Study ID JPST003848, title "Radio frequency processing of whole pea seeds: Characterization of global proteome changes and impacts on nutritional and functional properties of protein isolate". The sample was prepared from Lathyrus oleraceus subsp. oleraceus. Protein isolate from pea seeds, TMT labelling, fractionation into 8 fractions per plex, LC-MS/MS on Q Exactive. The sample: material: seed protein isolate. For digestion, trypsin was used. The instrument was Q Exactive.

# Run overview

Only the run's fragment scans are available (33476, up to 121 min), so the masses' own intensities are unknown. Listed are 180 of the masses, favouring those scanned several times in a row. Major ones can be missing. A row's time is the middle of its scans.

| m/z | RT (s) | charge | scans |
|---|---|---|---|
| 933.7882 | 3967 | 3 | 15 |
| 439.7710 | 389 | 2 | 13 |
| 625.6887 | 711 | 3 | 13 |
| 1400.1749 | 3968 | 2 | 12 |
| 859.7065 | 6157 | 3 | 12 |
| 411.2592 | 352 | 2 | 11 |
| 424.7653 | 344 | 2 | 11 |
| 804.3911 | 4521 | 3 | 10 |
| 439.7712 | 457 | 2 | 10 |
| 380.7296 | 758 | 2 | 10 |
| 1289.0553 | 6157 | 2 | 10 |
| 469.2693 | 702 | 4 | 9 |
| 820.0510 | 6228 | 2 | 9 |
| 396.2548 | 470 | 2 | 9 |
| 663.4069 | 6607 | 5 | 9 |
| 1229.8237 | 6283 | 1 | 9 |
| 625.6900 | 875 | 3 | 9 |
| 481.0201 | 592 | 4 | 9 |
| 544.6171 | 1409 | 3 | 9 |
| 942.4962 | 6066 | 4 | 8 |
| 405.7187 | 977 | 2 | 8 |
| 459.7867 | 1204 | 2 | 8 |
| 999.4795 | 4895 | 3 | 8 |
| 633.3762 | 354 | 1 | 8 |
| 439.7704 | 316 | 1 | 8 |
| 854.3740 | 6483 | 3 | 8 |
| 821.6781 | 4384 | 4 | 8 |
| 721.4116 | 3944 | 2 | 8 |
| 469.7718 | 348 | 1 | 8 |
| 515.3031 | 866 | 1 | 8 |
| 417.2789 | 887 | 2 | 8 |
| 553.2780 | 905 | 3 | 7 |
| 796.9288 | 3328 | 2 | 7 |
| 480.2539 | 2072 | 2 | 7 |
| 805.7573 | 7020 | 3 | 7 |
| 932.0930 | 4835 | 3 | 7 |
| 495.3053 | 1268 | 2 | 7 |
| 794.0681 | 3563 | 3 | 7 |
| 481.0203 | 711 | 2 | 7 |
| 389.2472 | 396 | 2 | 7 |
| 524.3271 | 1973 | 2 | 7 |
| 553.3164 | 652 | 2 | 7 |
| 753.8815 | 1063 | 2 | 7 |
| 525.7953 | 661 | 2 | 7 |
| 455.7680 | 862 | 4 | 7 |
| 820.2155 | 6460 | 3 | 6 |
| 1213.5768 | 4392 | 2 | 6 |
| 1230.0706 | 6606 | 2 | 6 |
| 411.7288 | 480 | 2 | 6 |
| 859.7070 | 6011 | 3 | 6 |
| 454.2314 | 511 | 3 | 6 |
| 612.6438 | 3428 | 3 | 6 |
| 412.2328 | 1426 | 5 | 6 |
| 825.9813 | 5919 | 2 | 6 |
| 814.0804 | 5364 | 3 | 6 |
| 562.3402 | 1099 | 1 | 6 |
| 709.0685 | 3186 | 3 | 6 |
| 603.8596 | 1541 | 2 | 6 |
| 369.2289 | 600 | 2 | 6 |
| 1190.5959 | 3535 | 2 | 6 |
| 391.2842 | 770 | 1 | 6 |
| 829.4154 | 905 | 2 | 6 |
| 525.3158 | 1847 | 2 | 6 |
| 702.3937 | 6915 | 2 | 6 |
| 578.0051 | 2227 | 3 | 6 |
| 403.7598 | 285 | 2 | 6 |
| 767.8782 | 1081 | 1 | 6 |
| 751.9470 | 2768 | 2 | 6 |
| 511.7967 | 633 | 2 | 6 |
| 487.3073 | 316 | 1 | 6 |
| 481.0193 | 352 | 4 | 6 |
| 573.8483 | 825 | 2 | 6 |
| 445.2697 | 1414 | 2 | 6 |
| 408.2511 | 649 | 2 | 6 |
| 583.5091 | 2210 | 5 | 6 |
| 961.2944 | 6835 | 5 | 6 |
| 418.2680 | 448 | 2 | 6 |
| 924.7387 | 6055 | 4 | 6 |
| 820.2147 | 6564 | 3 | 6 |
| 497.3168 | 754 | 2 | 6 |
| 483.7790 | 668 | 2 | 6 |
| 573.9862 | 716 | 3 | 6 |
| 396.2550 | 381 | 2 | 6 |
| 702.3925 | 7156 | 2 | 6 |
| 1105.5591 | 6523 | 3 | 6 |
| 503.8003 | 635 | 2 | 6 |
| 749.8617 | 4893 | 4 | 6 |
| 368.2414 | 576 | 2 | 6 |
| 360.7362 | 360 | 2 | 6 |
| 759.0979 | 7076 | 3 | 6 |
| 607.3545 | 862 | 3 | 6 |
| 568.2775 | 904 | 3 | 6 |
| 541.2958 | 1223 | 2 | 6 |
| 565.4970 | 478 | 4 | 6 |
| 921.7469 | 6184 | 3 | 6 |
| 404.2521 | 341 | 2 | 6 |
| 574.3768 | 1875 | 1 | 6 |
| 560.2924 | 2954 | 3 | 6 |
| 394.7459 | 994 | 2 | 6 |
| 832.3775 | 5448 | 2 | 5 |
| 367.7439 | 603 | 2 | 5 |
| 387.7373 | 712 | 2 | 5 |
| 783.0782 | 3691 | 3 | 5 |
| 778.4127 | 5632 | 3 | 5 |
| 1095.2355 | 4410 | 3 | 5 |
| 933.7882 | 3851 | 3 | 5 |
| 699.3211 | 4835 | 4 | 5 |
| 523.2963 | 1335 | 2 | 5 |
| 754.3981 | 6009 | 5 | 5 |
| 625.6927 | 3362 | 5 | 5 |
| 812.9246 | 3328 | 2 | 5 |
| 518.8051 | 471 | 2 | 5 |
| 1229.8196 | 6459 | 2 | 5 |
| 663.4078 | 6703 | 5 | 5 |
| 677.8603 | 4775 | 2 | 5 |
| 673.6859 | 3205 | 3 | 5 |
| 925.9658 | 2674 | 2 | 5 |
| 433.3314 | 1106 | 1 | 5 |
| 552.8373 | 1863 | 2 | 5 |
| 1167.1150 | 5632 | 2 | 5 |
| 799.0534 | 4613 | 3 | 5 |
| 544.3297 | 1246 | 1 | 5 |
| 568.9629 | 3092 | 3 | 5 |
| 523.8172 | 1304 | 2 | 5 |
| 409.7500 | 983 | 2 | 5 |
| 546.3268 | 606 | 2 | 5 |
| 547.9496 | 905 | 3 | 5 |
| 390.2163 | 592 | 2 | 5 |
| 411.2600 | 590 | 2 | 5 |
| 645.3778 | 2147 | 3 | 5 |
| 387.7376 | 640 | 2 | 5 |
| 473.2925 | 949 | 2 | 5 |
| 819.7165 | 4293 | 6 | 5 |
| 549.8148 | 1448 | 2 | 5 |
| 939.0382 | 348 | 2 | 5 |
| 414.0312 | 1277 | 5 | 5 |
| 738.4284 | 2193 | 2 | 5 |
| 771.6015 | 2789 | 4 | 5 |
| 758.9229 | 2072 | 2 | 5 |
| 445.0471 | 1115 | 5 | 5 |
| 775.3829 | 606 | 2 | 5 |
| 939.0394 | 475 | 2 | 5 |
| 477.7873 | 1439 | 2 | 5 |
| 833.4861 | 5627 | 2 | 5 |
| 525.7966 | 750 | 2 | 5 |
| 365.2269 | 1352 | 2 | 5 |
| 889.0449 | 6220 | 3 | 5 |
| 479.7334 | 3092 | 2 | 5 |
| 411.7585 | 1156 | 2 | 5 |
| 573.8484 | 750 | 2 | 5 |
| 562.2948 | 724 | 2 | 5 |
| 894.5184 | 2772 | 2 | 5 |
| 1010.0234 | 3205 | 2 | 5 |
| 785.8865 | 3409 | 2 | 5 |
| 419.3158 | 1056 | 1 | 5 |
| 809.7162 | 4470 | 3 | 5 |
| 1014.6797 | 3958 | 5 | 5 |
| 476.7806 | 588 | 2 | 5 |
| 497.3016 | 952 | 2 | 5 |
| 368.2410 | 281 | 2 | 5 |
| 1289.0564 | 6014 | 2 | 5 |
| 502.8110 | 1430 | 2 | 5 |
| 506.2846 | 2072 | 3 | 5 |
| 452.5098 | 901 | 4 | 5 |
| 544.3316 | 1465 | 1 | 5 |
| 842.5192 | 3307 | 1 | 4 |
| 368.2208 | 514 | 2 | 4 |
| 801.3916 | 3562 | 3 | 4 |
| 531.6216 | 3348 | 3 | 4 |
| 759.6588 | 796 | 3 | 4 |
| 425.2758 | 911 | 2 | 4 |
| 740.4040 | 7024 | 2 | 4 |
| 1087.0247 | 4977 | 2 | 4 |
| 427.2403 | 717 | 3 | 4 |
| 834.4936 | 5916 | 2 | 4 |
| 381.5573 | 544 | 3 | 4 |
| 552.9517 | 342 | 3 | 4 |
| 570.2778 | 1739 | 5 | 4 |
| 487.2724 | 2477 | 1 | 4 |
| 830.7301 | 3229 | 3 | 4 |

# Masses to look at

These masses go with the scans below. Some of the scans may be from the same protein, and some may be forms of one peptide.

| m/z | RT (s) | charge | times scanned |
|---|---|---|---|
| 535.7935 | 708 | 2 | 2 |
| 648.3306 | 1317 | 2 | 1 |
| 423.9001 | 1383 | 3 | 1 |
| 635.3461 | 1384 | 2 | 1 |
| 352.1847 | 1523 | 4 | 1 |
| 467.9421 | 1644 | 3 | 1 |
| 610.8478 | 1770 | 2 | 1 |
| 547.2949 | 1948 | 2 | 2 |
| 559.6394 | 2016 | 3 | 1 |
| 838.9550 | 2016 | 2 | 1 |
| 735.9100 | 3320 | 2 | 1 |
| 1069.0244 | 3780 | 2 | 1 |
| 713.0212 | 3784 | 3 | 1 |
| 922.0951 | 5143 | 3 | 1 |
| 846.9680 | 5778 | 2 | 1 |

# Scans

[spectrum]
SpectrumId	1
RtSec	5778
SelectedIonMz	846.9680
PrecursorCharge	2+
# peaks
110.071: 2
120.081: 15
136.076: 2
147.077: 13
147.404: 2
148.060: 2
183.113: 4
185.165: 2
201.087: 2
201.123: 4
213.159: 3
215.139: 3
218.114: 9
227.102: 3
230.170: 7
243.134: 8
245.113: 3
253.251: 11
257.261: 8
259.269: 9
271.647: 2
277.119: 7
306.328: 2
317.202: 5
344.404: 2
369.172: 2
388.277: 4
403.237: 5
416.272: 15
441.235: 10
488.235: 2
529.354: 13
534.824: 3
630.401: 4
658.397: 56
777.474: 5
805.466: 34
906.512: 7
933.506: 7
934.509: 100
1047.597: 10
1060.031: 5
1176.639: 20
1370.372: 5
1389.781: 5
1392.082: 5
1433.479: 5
Best match: [TMT6plex]-SVLEFEIEVLSAQ (confidence 0.99)
Source protein: peptidylprolyl isomerase (KIW84_015691, A0A9D5BRB5)
Annotation:
immonium F	120.081
y1	147.077
int. LS-H2O	183.113
int. VL-CO	185.165
y2-NH3	201.087
int. LS	201.123
int. VL	213.159
int. LE-CO	215.139
y2	218.114
cleaved tag	230.170
int. LE	243.134
int. EF	277.119
b1	317.202
a2	388.277
b2	416.272
b3	529.354
a4	630.401
b4	658.397
a5	777.474
b5	805.466
a6	906.512
b6	934.509
b7	1047.597
b8	1176.639

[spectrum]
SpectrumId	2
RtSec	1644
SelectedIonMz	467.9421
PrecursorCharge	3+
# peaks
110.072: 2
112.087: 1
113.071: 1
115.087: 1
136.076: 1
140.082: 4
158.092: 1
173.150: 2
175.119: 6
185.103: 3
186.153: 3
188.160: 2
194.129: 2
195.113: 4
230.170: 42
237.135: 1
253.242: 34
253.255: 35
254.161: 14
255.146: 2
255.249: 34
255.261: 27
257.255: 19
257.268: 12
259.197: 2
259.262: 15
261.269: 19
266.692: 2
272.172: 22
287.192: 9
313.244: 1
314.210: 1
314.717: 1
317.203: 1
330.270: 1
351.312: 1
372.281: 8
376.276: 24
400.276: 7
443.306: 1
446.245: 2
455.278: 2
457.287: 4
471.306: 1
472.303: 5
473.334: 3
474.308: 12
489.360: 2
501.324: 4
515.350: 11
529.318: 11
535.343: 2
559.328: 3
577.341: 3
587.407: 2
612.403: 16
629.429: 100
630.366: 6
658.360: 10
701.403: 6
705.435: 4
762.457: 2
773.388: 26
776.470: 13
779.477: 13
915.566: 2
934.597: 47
Best match: [TMT6plex]-GIEEDPRK[TMT6plex] (confidence 0.98)
Source protein: Phospholipase D (KIW84_077038, A0A9D5A072)
Annotation:
immonium R-NH3	112.087
cleaved tag	230.170
a1	259.197
y2^2	266.692
b1	287.192
a2	372.281
y1	376.276
b2	400.276
a3	501.324
y2-NH3	515.350
b3	529.318
y3-NH3	612.403
y3	629.429
a4	630.366
b4	658.360
b5	773.388

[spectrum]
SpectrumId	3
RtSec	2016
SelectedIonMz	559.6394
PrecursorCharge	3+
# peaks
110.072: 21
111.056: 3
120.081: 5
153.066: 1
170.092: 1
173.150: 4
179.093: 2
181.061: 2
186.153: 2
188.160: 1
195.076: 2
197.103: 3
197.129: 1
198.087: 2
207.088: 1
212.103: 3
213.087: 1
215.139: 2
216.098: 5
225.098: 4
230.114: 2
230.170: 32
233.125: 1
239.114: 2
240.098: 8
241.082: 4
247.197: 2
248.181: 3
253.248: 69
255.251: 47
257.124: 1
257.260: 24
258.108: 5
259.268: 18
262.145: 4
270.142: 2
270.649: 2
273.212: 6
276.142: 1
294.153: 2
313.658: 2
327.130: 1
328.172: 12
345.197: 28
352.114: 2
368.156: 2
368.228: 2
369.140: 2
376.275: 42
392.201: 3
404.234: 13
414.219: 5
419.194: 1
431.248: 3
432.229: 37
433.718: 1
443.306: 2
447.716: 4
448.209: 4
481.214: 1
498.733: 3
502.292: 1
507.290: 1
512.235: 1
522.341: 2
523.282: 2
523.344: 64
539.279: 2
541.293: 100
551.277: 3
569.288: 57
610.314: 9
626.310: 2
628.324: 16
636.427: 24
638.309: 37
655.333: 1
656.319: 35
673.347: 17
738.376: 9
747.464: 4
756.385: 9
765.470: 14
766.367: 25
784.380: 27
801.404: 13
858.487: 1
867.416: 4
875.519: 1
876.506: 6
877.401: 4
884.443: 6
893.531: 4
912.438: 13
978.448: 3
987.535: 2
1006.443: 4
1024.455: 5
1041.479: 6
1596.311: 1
Best match: [TMT6plex]-DSHSQQEIFK[TMT6plex] (confidence 0.99)
Source protein: DUF7733 domain-containing protein (KIW84_051905, A0A9D4WNB4)
Annotation:
immonium H	110.072
immonium F	120.081
int. SH-CO	197.103
int. SQ-H2O	198.087
int. SH-H2O	207.088
int. SQ	216.098
int. SH	225.098
int. QE-CO	230.114
cleaved tag	230.170
int. QE-H2O	240.098
int. QQ	257.124
int. QE	258.108
b3-H2O^2	276.142
b1	345.197
y1	376.275
a2	404.234
b2-H2O	414.219
b2	432.229
b6-H2O^2	447.716
b6-NH3^2	448.209
int. HSQQ	481.214
y6-H2O^2	502.292
b7-H2O^2	512.235
y2	523.344
a3	541.293
b3-H2O	551.277
b3	569.288
a4	628.324
y3	636.427
b4-H2O	638.309
b4	656.319
y4-H2O	747.464
a5	756.385
y4	765.470
b5-H2O	766.367
b5	784.380
y5-H2O	875.519
y5-NH3	876.506
a6	884.443
y5	893.531
b6	912.438
b7-NH3	1024.455
b7	1041.479

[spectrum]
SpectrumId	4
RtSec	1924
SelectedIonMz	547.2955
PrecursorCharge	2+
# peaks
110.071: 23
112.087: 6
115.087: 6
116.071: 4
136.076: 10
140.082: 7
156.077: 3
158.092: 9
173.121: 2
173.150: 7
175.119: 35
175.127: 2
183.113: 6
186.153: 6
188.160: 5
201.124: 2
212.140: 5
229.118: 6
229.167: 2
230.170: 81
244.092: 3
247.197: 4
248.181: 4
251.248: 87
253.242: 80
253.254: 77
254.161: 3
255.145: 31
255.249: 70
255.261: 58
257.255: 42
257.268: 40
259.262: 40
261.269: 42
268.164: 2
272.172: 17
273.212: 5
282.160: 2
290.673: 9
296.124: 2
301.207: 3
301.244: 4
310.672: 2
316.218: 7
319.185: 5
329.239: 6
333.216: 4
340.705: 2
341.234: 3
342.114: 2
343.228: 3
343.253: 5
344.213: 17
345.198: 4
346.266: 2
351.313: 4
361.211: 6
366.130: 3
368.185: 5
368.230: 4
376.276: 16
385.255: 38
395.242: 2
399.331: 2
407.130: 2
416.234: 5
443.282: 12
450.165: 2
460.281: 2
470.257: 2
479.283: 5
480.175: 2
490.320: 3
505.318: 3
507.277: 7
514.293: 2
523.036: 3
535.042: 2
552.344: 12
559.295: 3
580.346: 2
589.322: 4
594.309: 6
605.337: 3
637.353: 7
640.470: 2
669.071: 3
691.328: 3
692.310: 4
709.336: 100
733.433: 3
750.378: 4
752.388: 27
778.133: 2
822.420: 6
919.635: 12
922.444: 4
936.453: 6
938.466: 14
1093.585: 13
Best match: [TMT6plex]-NYSDLPR (confidence 0.98)
Source protein: Adenylosuccinate synthetase, chloroplastic (PURA, A0A9D5AYP6)
Annotation:
immonium R-NH3	112.087
immonium Y	136.076
y1-NH3	158.092
y1	175.119
cleaved tag	230.170
y2-H2O	254.161
y2-NH3	255.145
y2	272.172
a1	316.218
b1	344.213
int. YSD	366.130
y3-NH3	368.230
y3	385.255
a2	479.283
b2	507.277
b3	594.309
b4-H2O	691.328
b4-NH3	692.310
b4	709.336
y6	750.378
b5	822.420
p	1093.585

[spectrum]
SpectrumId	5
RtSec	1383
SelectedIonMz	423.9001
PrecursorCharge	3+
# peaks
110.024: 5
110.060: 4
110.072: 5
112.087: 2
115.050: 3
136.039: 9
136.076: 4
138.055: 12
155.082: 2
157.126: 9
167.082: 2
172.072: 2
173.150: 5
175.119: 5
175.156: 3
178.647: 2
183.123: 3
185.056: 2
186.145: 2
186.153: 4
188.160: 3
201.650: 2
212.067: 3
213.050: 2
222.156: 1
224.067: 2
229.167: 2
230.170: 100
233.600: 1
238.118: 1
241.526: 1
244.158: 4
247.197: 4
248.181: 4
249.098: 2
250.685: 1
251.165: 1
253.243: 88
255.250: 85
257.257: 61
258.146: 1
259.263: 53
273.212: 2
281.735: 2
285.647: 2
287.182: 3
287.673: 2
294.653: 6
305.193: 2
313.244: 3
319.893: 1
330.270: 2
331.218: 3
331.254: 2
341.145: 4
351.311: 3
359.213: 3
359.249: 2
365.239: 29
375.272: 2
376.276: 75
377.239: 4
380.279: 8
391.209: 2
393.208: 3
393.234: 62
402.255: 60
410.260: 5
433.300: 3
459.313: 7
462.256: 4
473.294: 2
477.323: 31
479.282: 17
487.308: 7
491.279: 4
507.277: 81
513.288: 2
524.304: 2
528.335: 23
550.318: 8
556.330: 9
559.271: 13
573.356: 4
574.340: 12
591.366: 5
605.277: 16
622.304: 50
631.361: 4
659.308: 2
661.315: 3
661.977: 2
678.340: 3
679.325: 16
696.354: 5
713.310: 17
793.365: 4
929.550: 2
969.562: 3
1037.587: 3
Best match: [TMT6plex]-GYGDGNTK[TMT6plex] (confidence 0.95)
Source protein: non-specific protein-tyrosine kinase (KIW84_066524, A0A9D5ADX8)
Annotation:
immonium Y	136.076
cleaved tag	230.170
y3-H2O^2	287.182
y3-NH3^2	287.673
y1-NH3	359.249
y1	376.276
y2-H2O	459.313
y2	477.323
a3	479.282
b3	507.277
y3-H2O	573.356
y3-NH3	574.340
y3	591.366
b4	622.304
y4-NH3	631.361
b5-H2O	661.315
b5	679.325
b6	793.365

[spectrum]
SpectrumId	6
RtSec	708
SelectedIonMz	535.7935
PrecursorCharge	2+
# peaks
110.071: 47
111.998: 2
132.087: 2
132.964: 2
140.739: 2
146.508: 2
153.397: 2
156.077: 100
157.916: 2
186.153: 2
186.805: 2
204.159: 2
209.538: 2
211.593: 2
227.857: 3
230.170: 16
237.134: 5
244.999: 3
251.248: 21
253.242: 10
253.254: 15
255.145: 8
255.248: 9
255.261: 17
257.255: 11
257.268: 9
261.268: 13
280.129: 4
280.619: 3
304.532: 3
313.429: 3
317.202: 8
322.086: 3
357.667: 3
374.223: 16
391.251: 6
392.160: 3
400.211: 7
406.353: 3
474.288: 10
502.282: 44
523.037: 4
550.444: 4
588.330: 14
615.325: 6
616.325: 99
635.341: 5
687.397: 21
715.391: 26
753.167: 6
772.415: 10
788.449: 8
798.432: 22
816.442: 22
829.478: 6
Best match: [TMT6plex]-SGQNVTVH (confidence 0.99)
Source protein: peptidylprolyl isomerase (KIW84_015691, A0A9D5BRB5)
Annotation:
immonium H	110.071
y1	156.077
cleaved tag	230.170
y2-H2O	237.134
y2	255.145
b1	317.202
b2	374.223
a3	474.288
b3	502.282
a4	588.330
b4	616.325
a5	687.397
b5	715.391
a6	788.449
b6-H2O	798.432
b6	816.442

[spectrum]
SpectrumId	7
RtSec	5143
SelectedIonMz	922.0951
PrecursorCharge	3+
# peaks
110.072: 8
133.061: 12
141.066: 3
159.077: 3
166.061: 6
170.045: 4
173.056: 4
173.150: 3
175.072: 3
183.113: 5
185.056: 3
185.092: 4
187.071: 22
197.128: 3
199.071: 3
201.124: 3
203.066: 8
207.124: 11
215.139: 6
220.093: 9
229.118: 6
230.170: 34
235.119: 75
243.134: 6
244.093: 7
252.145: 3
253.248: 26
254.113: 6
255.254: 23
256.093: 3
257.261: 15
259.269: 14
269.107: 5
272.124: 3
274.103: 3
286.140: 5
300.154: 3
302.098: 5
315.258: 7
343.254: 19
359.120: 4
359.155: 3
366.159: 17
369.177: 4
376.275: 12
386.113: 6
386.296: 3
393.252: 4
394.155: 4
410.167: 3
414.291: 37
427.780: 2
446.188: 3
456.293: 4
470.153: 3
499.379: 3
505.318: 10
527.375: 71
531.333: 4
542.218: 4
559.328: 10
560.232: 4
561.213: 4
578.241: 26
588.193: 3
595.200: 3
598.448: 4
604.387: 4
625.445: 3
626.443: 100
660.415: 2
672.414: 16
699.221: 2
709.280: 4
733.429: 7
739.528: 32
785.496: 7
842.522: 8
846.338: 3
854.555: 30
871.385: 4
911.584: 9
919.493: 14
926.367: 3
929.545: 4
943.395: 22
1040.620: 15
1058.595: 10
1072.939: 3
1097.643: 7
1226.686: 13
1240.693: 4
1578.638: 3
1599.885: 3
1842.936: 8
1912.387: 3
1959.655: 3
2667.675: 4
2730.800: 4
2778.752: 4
Best match: unidentified

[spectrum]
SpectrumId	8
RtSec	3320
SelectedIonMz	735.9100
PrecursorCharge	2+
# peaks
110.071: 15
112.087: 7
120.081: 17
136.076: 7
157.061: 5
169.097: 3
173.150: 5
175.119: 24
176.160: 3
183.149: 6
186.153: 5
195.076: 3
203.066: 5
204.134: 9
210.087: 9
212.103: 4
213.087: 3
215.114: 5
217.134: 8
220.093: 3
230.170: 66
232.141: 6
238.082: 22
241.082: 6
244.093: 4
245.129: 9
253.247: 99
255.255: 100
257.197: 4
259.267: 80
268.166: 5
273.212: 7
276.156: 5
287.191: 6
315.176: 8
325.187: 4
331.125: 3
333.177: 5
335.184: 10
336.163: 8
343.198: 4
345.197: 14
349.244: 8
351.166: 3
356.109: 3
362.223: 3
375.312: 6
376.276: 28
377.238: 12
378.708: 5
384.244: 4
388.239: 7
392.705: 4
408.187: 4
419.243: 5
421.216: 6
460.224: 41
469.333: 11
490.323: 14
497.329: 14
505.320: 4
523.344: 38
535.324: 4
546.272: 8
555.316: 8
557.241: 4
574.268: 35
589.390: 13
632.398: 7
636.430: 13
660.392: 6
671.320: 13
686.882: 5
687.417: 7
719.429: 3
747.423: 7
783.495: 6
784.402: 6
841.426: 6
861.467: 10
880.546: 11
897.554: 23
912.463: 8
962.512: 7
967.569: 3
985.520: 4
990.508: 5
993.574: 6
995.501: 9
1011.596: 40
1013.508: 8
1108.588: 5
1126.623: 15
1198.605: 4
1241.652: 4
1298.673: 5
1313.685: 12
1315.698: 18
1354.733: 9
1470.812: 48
Best match: [TMT6plex]-DDNPIGATLIGR (confidence 0.99)
Source protein: Phospholipase D (KIW84_077038, A0A9D5A072)
Annotation:
immonium R-NH3	112.087
y1	175.119
y2-NH3	215.114
cleaved tag	230.170
y2	232.141
int. PIG	268.166
int. NPI	325.187
int. IGAT	343.198
b1	345.197
b2	460.224
a3	546.272
b3-NH3	557.241
b3	574.268
b4	671.320
y7	687.417
b5	784.402
b6	841.426
y9	897.554
b7	912.463
a8	985.520
b8-H2O	995.501
y10	1011.596
b8	1013.508
b9-H2O	1108.588
y11	1126.623
p	1470.812

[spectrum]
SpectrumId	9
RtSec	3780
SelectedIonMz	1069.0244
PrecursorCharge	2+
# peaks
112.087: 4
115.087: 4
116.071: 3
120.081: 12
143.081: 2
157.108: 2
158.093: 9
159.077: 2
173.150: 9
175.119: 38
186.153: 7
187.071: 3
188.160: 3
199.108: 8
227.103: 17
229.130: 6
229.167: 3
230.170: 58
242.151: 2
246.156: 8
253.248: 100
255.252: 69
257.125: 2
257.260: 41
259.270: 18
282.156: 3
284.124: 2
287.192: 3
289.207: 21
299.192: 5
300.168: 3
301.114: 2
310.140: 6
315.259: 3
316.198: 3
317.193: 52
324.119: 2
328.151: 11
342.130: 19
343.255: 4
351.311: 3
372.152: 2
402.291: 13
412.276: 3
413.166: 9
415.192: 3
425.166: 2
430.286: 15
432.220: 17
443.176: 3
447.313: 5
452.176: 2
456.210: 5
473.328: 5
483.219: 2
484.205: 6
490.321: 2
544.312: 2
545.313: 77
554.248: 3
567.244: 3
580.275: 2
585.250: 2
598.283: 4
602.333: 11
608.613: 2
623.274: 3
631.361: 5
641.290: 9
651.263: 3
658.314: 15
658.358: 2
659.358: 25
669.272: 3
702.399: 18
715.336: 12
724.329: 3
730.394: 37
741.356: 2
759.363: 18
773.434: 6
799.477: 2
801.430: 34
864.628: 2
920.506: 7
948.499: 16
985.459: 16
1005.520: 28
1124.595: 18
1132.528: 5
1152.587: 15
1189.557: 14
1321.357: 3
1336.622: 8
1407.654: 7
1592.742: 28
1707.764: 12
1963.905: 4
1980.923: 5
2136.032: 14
Best match: [TMT6plex]-SIDGGAAFGFPETPEDAAR (confidence 0.99)
Source protein: Phospholipase D (KIW84_077038, A0A9D5A072)
Annotation:
immonium R-NH3	112.087
int. AA-CO	115.087
immonium F	120.081
int. AA	143.081
y1-H2O	157.108
y1-NH3	158.093
int. DA-CO	159.077
y1	175.119
int. DA	187.071
int. TP	199.108
int. PE	227.103
y2-NH3	229.130
cleaved tag	230.170
y2	246.156
int. GGAA	257.125
a1	289.207
y3-NH3	300.168
int. DGGA	301.114
int. PET-H2O	310.140
y3	317.193
int. PED-H2O	324.119
int. PET	328.151
int. PED	342.130
a2	402.291
b2-H2O	412.276
int. PEDA	413.166
y4-NH3	415.192
b2	430.286
y4	432.220
int. TPED	443.176
int. PEDAA	484.205
b3	545.313
int. PETPE	554.248
b4	602.333
a5	631.361
y6-NH3	641.290
y6	658.314
b5	659.358
int. PETPED	669.272
a6	702.399
b6	730.394
y7-H2O	741.356
y7	759.363
a7	773.434
b7	801.430
a8	920.506
b8	948.499
y9	985.459
b9	1005.520
a10	1124.595
y10	1132.528
b10	1152.587
y11	1189.557
y12	1336.622
y13	1407.654
y16	1592.742
y17	1707.764

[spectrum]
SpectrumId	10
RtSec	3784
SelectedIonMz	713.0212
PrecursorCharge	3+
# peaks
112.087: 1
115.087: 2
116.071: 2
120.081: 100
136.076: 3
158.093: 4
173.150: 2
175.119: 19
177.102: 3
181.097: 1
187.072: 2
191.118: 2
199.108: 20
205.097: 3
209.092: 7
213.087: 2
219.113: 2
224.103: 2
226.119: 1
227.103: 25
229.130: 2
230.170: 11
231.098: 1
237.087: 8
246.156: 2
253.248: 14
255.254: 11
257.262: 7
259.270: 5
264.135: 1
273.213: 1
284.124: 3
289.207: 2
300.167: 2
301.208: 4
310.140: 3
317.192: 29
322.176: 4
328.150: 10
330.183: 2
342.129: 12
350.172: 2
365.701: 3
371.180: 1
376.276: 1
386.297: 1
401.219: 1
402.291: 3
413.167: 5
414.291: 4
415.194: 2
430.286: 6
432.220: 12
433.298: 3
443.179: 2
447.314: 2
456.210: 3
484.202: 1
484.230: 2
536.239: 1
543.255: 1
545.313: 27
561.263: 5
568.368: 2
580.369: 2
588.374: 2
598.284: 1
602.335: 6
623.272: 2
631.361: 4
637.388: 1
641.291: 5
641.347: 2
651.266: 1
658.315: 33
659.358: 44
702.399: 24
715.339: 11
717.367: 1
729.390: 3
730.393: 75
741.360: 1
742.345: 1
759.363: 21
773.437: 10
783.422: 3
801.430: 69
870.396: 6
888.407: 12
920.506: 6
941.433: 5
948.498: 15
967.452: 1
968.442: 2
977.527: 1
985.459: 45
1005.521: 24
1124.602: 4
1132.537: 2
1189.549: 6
The same neutral mass as scan 9, at another charge and at about the same time. Recurring here: that scan's y2, y3, y4, y6, y7, y9, y10 and y11.
Best match: [TMT6plex]-SIDGGAAFGFPETPEDAAR (confidence 0.99)
Source protein: Phospholipase D (KIW84_077038, A0A9D5A072)
Annotation:
immonium R-NH3	112.087
immonium F	120.081
y1-NH3	158.093
y1	175.119
int. FG-CO	177.102
int. TP-H2O	181.097
int. DA	187.072
int. AF-CO	191.118
int. TP	199.108
int. FG	205.097
int. PE-H2O	209.092
int. ET-H2O	213.087
int. AF	219.113
int. PE	227.103
y2-NH3	229.130
cleaved tag	230.170
int. ET	231.098
y2	246.156
a1	289.207
y3-NH3	300.167
int. PET-H2O	310.140
y3	317.192
int. PET	328.150
int. PED	342.129
y7-H2O^2	371.180
a2	402.291
int. PEDA	413.167
y4-NH3	415.194
b2	430.286
y4	432.220
int. TPED	443.179
int. PEDAA	484.202
y9-H2O^2	484.230
y5-H2O	543.255
b3	545.313
y5	561.263
b4	602.335
a5	631.361
y6-NH3	641.291
b5-H2O	641.347
y6	658.315
b5	659.358
a6	702.399
b6	730.393
y7-H2O	741.360
y7	759.363
a7	773.437
b7-H2O	783.422
b7	801.430
y8-H2O	870.396
y8	888.407
a8	920.506
b8	948.498
y9-H2O	967.452
a9	977.527
y9	985.459
b9	1005.521
y10	1132.537
y11	1189.549

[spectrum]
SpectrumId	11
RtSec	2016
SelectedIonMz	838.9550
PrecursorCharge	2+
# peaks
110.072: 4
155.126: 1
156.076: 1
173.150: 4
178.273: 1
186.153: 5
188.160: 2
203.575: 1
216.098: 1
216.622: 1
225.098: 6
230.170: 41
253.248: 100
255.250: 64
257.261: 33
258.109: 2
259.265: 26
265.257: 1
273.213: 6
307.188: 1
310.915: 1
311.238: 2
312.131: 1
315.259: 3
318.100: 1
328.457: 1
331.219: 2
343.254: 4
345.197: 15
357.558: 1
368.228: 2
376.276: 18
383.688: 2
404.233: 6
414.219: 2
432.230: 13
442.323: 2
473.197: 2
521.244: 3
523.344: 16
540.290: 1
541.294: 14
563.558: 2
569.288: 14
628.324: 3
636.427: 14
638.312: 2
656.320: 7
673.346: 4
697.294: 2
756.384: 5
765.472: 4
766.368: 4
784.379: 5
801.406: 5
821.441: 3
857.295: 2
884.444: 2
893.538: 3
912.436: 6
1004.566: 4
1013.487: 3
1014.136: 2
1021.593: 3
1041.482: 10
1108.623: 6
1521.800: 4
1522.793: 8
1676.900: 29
Same neutral mass as scan 3, at another charge and at about the same time. Recurring here: that scan's b5, b6, b7, y1, y2, y3, y4 and y5.
Best match: [TMT6plex]-DSHSQQEIFK[TMT6plex] (confidence 0.99)
Source protein: DUF7733 domain-containing protein (KIW84_051905, A0A9D4WNB4)
Annotation:
immonium H	110.072
cleaved tag	230.170
int. SHS	312.131
b1	345.197
y1	376.276
b5-H2O^2	383.688
a2	404.233
b2-H2O	414.219
b2	432.230
int. SQQE	473.197
b7^2	521.244
y2	523.344
a3	541.294
b3	569.288
a4	628.324
y3	636.427
b4-H2O	638.312
b4	656.320
a5	756.384
y4	765.472
b5-H2O	766.368
b5	784.379
a6	884.444
y5	893.538
b6	912.436
y6-NH3	1004.566
a7	1013.487
y6	1021.593
b7	1041.482
y7	1108.623
p	1676.900

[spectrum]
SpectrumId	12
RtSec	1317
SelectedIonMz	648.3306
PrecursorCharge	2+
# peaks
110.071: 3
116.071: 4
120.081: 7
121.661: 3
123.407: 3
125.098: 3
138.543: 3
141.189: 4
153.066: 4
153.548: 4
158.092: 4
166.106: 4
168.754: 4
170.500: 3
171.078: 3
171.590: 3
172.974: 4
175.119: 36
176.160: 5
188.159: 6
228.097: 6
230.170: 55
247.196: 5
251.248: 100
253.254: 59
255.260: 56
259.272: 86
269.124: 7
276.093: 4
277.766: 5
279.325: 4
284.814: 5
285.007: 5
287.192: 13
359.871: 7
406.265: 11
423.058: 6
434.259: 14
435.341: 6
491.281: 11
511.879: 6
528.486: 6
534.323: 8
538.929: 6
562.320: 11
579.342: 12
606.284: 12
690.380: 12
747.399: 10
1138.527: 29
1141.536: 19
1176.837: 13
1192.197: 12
Best match: [TMT6plex]-GFGAQGGSTER (confidence 0.99)
Source protein: Beta-galactosidase (KIW84_030866, A0A9D4XTJ1)
Annotation:
immonium F	120.081
y1-NH3	158.092
y1	175.119
cleaved tag	230.170
b1	287.192
a2	406.265
b2	434.259
b3	491.281
a4	534.323
b4	562.320
y6	606.284
b5	690.380
b6	747.399

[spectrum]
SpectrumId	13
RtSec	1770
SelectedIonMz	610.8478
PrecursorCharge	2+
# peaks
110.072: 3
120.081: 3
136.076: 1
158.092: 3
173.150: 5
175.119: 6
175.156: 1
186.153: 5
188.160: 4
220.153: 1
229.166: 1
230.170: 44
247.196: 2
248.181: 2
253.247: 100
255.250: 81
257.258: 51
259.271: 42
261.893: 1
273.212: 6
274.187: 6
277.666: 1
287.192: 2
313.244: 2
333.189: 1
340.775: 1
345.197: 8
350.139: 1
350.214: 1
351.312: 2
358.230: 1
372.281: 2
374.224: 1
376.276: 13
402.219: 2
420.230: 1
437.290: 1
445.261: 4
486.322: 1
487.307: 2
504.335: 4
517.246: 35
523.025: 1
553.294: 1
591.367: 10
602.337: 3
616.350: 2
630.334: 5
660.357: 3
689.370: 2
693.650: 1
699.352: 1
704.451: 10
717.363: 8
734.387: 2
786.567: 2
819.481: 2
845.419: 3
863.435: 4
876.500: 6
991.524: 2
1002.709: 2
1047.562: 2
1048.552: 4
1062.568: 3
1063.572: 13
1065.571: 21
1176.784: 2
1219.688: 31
Best match: [TMT6plex]-DGDLSQK[TMT6plex] (confidence 0.99)
Source protein: peptidylprolyl isomerase (KIW84_015691, A0A9D5BRB5)
Annotation:
cleaved tag	230.170
b1	345.197
a2	374.224
y1	376.276
b2	402.219
y2-H2O	486.322
y2-NH3	487.307
y2	504.335
b3	517.246
y3	591.367
p-NH3^2	602.337
b4	630.334
a5	689.370
b5-H2O	699.352
y4	704.451
b5	717.363
y5	819.481
b6	845.419
y6	876.500

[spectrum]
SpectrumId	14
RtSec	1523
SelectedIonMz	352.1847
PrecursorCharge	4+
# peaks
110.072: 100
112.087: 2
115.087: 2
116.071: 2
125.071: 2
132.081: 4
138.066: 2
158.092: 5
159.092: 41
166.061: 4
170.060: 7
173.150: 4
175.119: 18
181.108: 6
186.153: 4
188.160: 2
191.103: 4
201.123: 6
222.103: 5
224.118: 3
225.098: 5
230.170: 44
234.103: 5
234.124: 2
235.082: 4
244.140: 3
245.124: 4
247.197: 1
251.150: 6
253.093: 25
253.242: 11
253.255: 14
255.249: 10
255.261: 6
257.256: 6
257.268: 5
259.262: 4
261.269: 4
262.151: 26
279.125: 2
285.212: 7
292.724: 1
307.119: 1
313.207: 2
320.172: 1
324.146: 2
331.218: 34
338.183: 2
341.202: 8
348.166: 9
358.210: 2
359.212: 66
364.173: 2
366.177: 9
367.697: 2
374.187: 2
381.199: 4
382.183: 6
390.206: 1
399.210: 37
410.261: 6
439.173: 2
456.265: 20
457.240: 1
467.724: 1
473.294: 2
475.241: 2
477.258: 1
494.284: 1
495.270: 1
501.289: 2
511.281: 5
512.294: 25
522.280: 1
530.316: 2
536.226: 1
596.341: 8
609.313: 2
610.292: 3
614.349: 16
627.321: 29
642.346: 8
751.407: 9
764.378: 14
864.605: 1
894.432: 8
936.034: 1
Best match: [TMT6plex]-EPWHDIHSR (confidence 0.99)
Source protein: Phospholipase D (KIW84_077038, A0A9D5A072)
Annotation:
immonium H	110.072
immonium R-NH3	112.087
y1-NH3	158.092
immonium W	159.092
y1	175.119
y3-H2O^2	191.103
int. HS	225.098
cleaved tag	230.170
y2-H2O	244.140
y2-NH3	245.124
int. IH	251.150
int. HD	253.093
y2	262.151
int. IHS-H2O	320.172
int. WH	324.146
a1	331.218
int. IHS	338.183
b1	359.212
int. HDI	366.177
y3-H2O	381.199
y3-NH3	382.183
b4^2	390.206
y3	399.210
int. WHD	439.173
b2	456.265
y4-H2O	494.284
y4-NH3	495.270
y4	512.294
int. PWHD	536.226
y5-H2O	609.313
y5-NH3	610.292
a3	614.349
y5	627.321
b3	642.346
y6	764.378
b5	894.432

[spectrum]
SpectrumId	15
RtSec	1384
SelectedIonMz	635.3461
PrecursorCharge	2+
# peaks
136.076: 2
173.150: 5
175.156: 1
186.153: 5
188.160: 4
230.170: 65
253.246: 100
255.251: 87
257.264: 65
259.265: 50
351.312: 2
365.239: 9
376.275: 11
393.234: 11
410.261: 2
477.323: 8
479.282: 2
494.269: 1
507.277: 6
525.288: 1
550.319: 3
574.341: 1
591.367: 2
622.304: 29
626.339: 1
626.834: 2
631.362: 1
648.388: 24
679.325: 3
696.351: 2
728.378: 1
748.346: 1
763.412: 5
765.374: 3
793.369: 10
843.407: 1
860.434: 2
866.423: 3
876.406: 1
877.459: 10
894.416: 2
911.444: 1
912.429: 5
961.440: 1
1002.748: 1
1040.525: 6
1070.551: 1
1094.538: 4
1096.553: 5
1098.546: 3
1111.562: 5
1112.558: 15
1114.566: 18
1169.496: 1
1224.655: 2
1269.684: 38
Best match: [TMT6plex]-YGGDGNTK[TMT6plex] (confidence 0.55); else [TMT6plex]-GYGDGNTK[TMT6plex] (confidence 0.15)
The order of two neighbouring residues is in doubt.
Annotation, taking the likeliest candidate:
immonium Y	136.076
cleaved tag	230.170
a1	365.239
y1	376.275
b1	393.234
y2	477.323
a3	479.282
b3	507.277
y3-NH3	574.341
y3	591.367
b4	622.304
p-H2O^2	626.339
p-NH3^2	626.834
y4-NH3	631.362
y4	648.388
b5	679.325
y5	763.412
a6	765.374
b6	793.369
y7-NH3	860.434
a7	866.423
b7-H2O	876.406
y7	877.459
b7	894.416
p	1269.684

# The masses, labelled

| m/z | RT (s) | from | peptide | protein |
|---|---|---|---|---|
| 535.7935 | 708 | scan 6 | [TMT6plex]-SGQNVTVH | peptidylprolyl isomerase (A0A9D5BRB5) |
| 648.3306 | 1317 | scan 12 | [TMT6plex]-GFGAQGGSTER | Beta-galactosidase (A0A9D4XTJ1) |
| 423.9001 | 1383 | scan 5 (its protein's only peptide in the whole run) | [TMT6plex]-GYGDGNTK[TMT6plex] | non-specific protein-tyrosine kinase (A0A9D5ADX8) (rests on one peptide) |
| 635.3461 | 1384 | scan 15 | [TMT6plex]-YGGDGNTK[TMT6plex] (uncertain) | - |
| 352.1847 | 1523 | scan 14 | [TMT6plex]-EPWHDIHSR | Phospholipase D (A0A9D5A072) |
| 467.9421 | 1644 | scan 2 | [TMT6plex]-GIEEDPRK[TMT6plex] | Phospholipase D (A0A9D5A072) |
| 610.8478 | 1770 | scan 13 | [TMT6plex]-DGDLSQK[TMT6plex] | peptidylprolyl isomerase (A0A9D5BRB5) |
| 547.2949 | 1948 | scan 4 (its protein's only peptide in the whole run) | [TMT6plex]-NYSDLPR | PURA (rests on one peptide) |
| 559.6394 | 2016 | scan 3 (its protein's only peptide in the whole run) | [TMT6plex]-DSHSQQEIFK[TMT6plex] | DUF7733 domain-containing protein (A0A9D4WNB4) (rests on one peptide) |
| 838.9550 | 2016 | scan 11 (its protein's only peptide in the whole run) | [TMT6plex]-DSHSQQEIFK[TMT6plex] | DUF7733 domain-containing protein (A0A9D4WNB4) (rests on one peptide) |
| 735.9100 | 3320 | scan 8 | [TMT6plex]-DDNPIGATLIGR | Phospholipase D (A0A9D5A072) |
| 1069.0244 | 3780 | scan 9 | [TMT6plex]-SIDGGAAFGFPETPEDAAR | Phospholipase D (A0A9D5A072) |
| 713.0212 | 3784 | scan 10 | [TMT6plex]-SIDGGAAFGFPETPEDAAR | Phospholipase D (A0A9D5A072) |
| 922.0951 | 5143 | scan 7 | unknown | - |
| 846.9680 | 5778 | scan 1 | [TMT6plex]-SVLEFEIEVLSAQ | peptidylprolyl isomerase (A0A9D5BRB5) |

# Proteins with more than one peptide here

- Scans 1, 6 and 13: 3 peptides of peptidylprolyl isomerase (KIW84_015691, A0A9D5BRB5). These scans cover residues 18-25, 32-38 and 100-112 of its 112 residues.
- Scans 2, 8, 9, 10 and 14: 4 peptides of Phospholipase D (KIW84_077038, A0A9D5A072). These scans cover residues 97-108, 402-410, 468-486 and 609-616 of its 809 residues.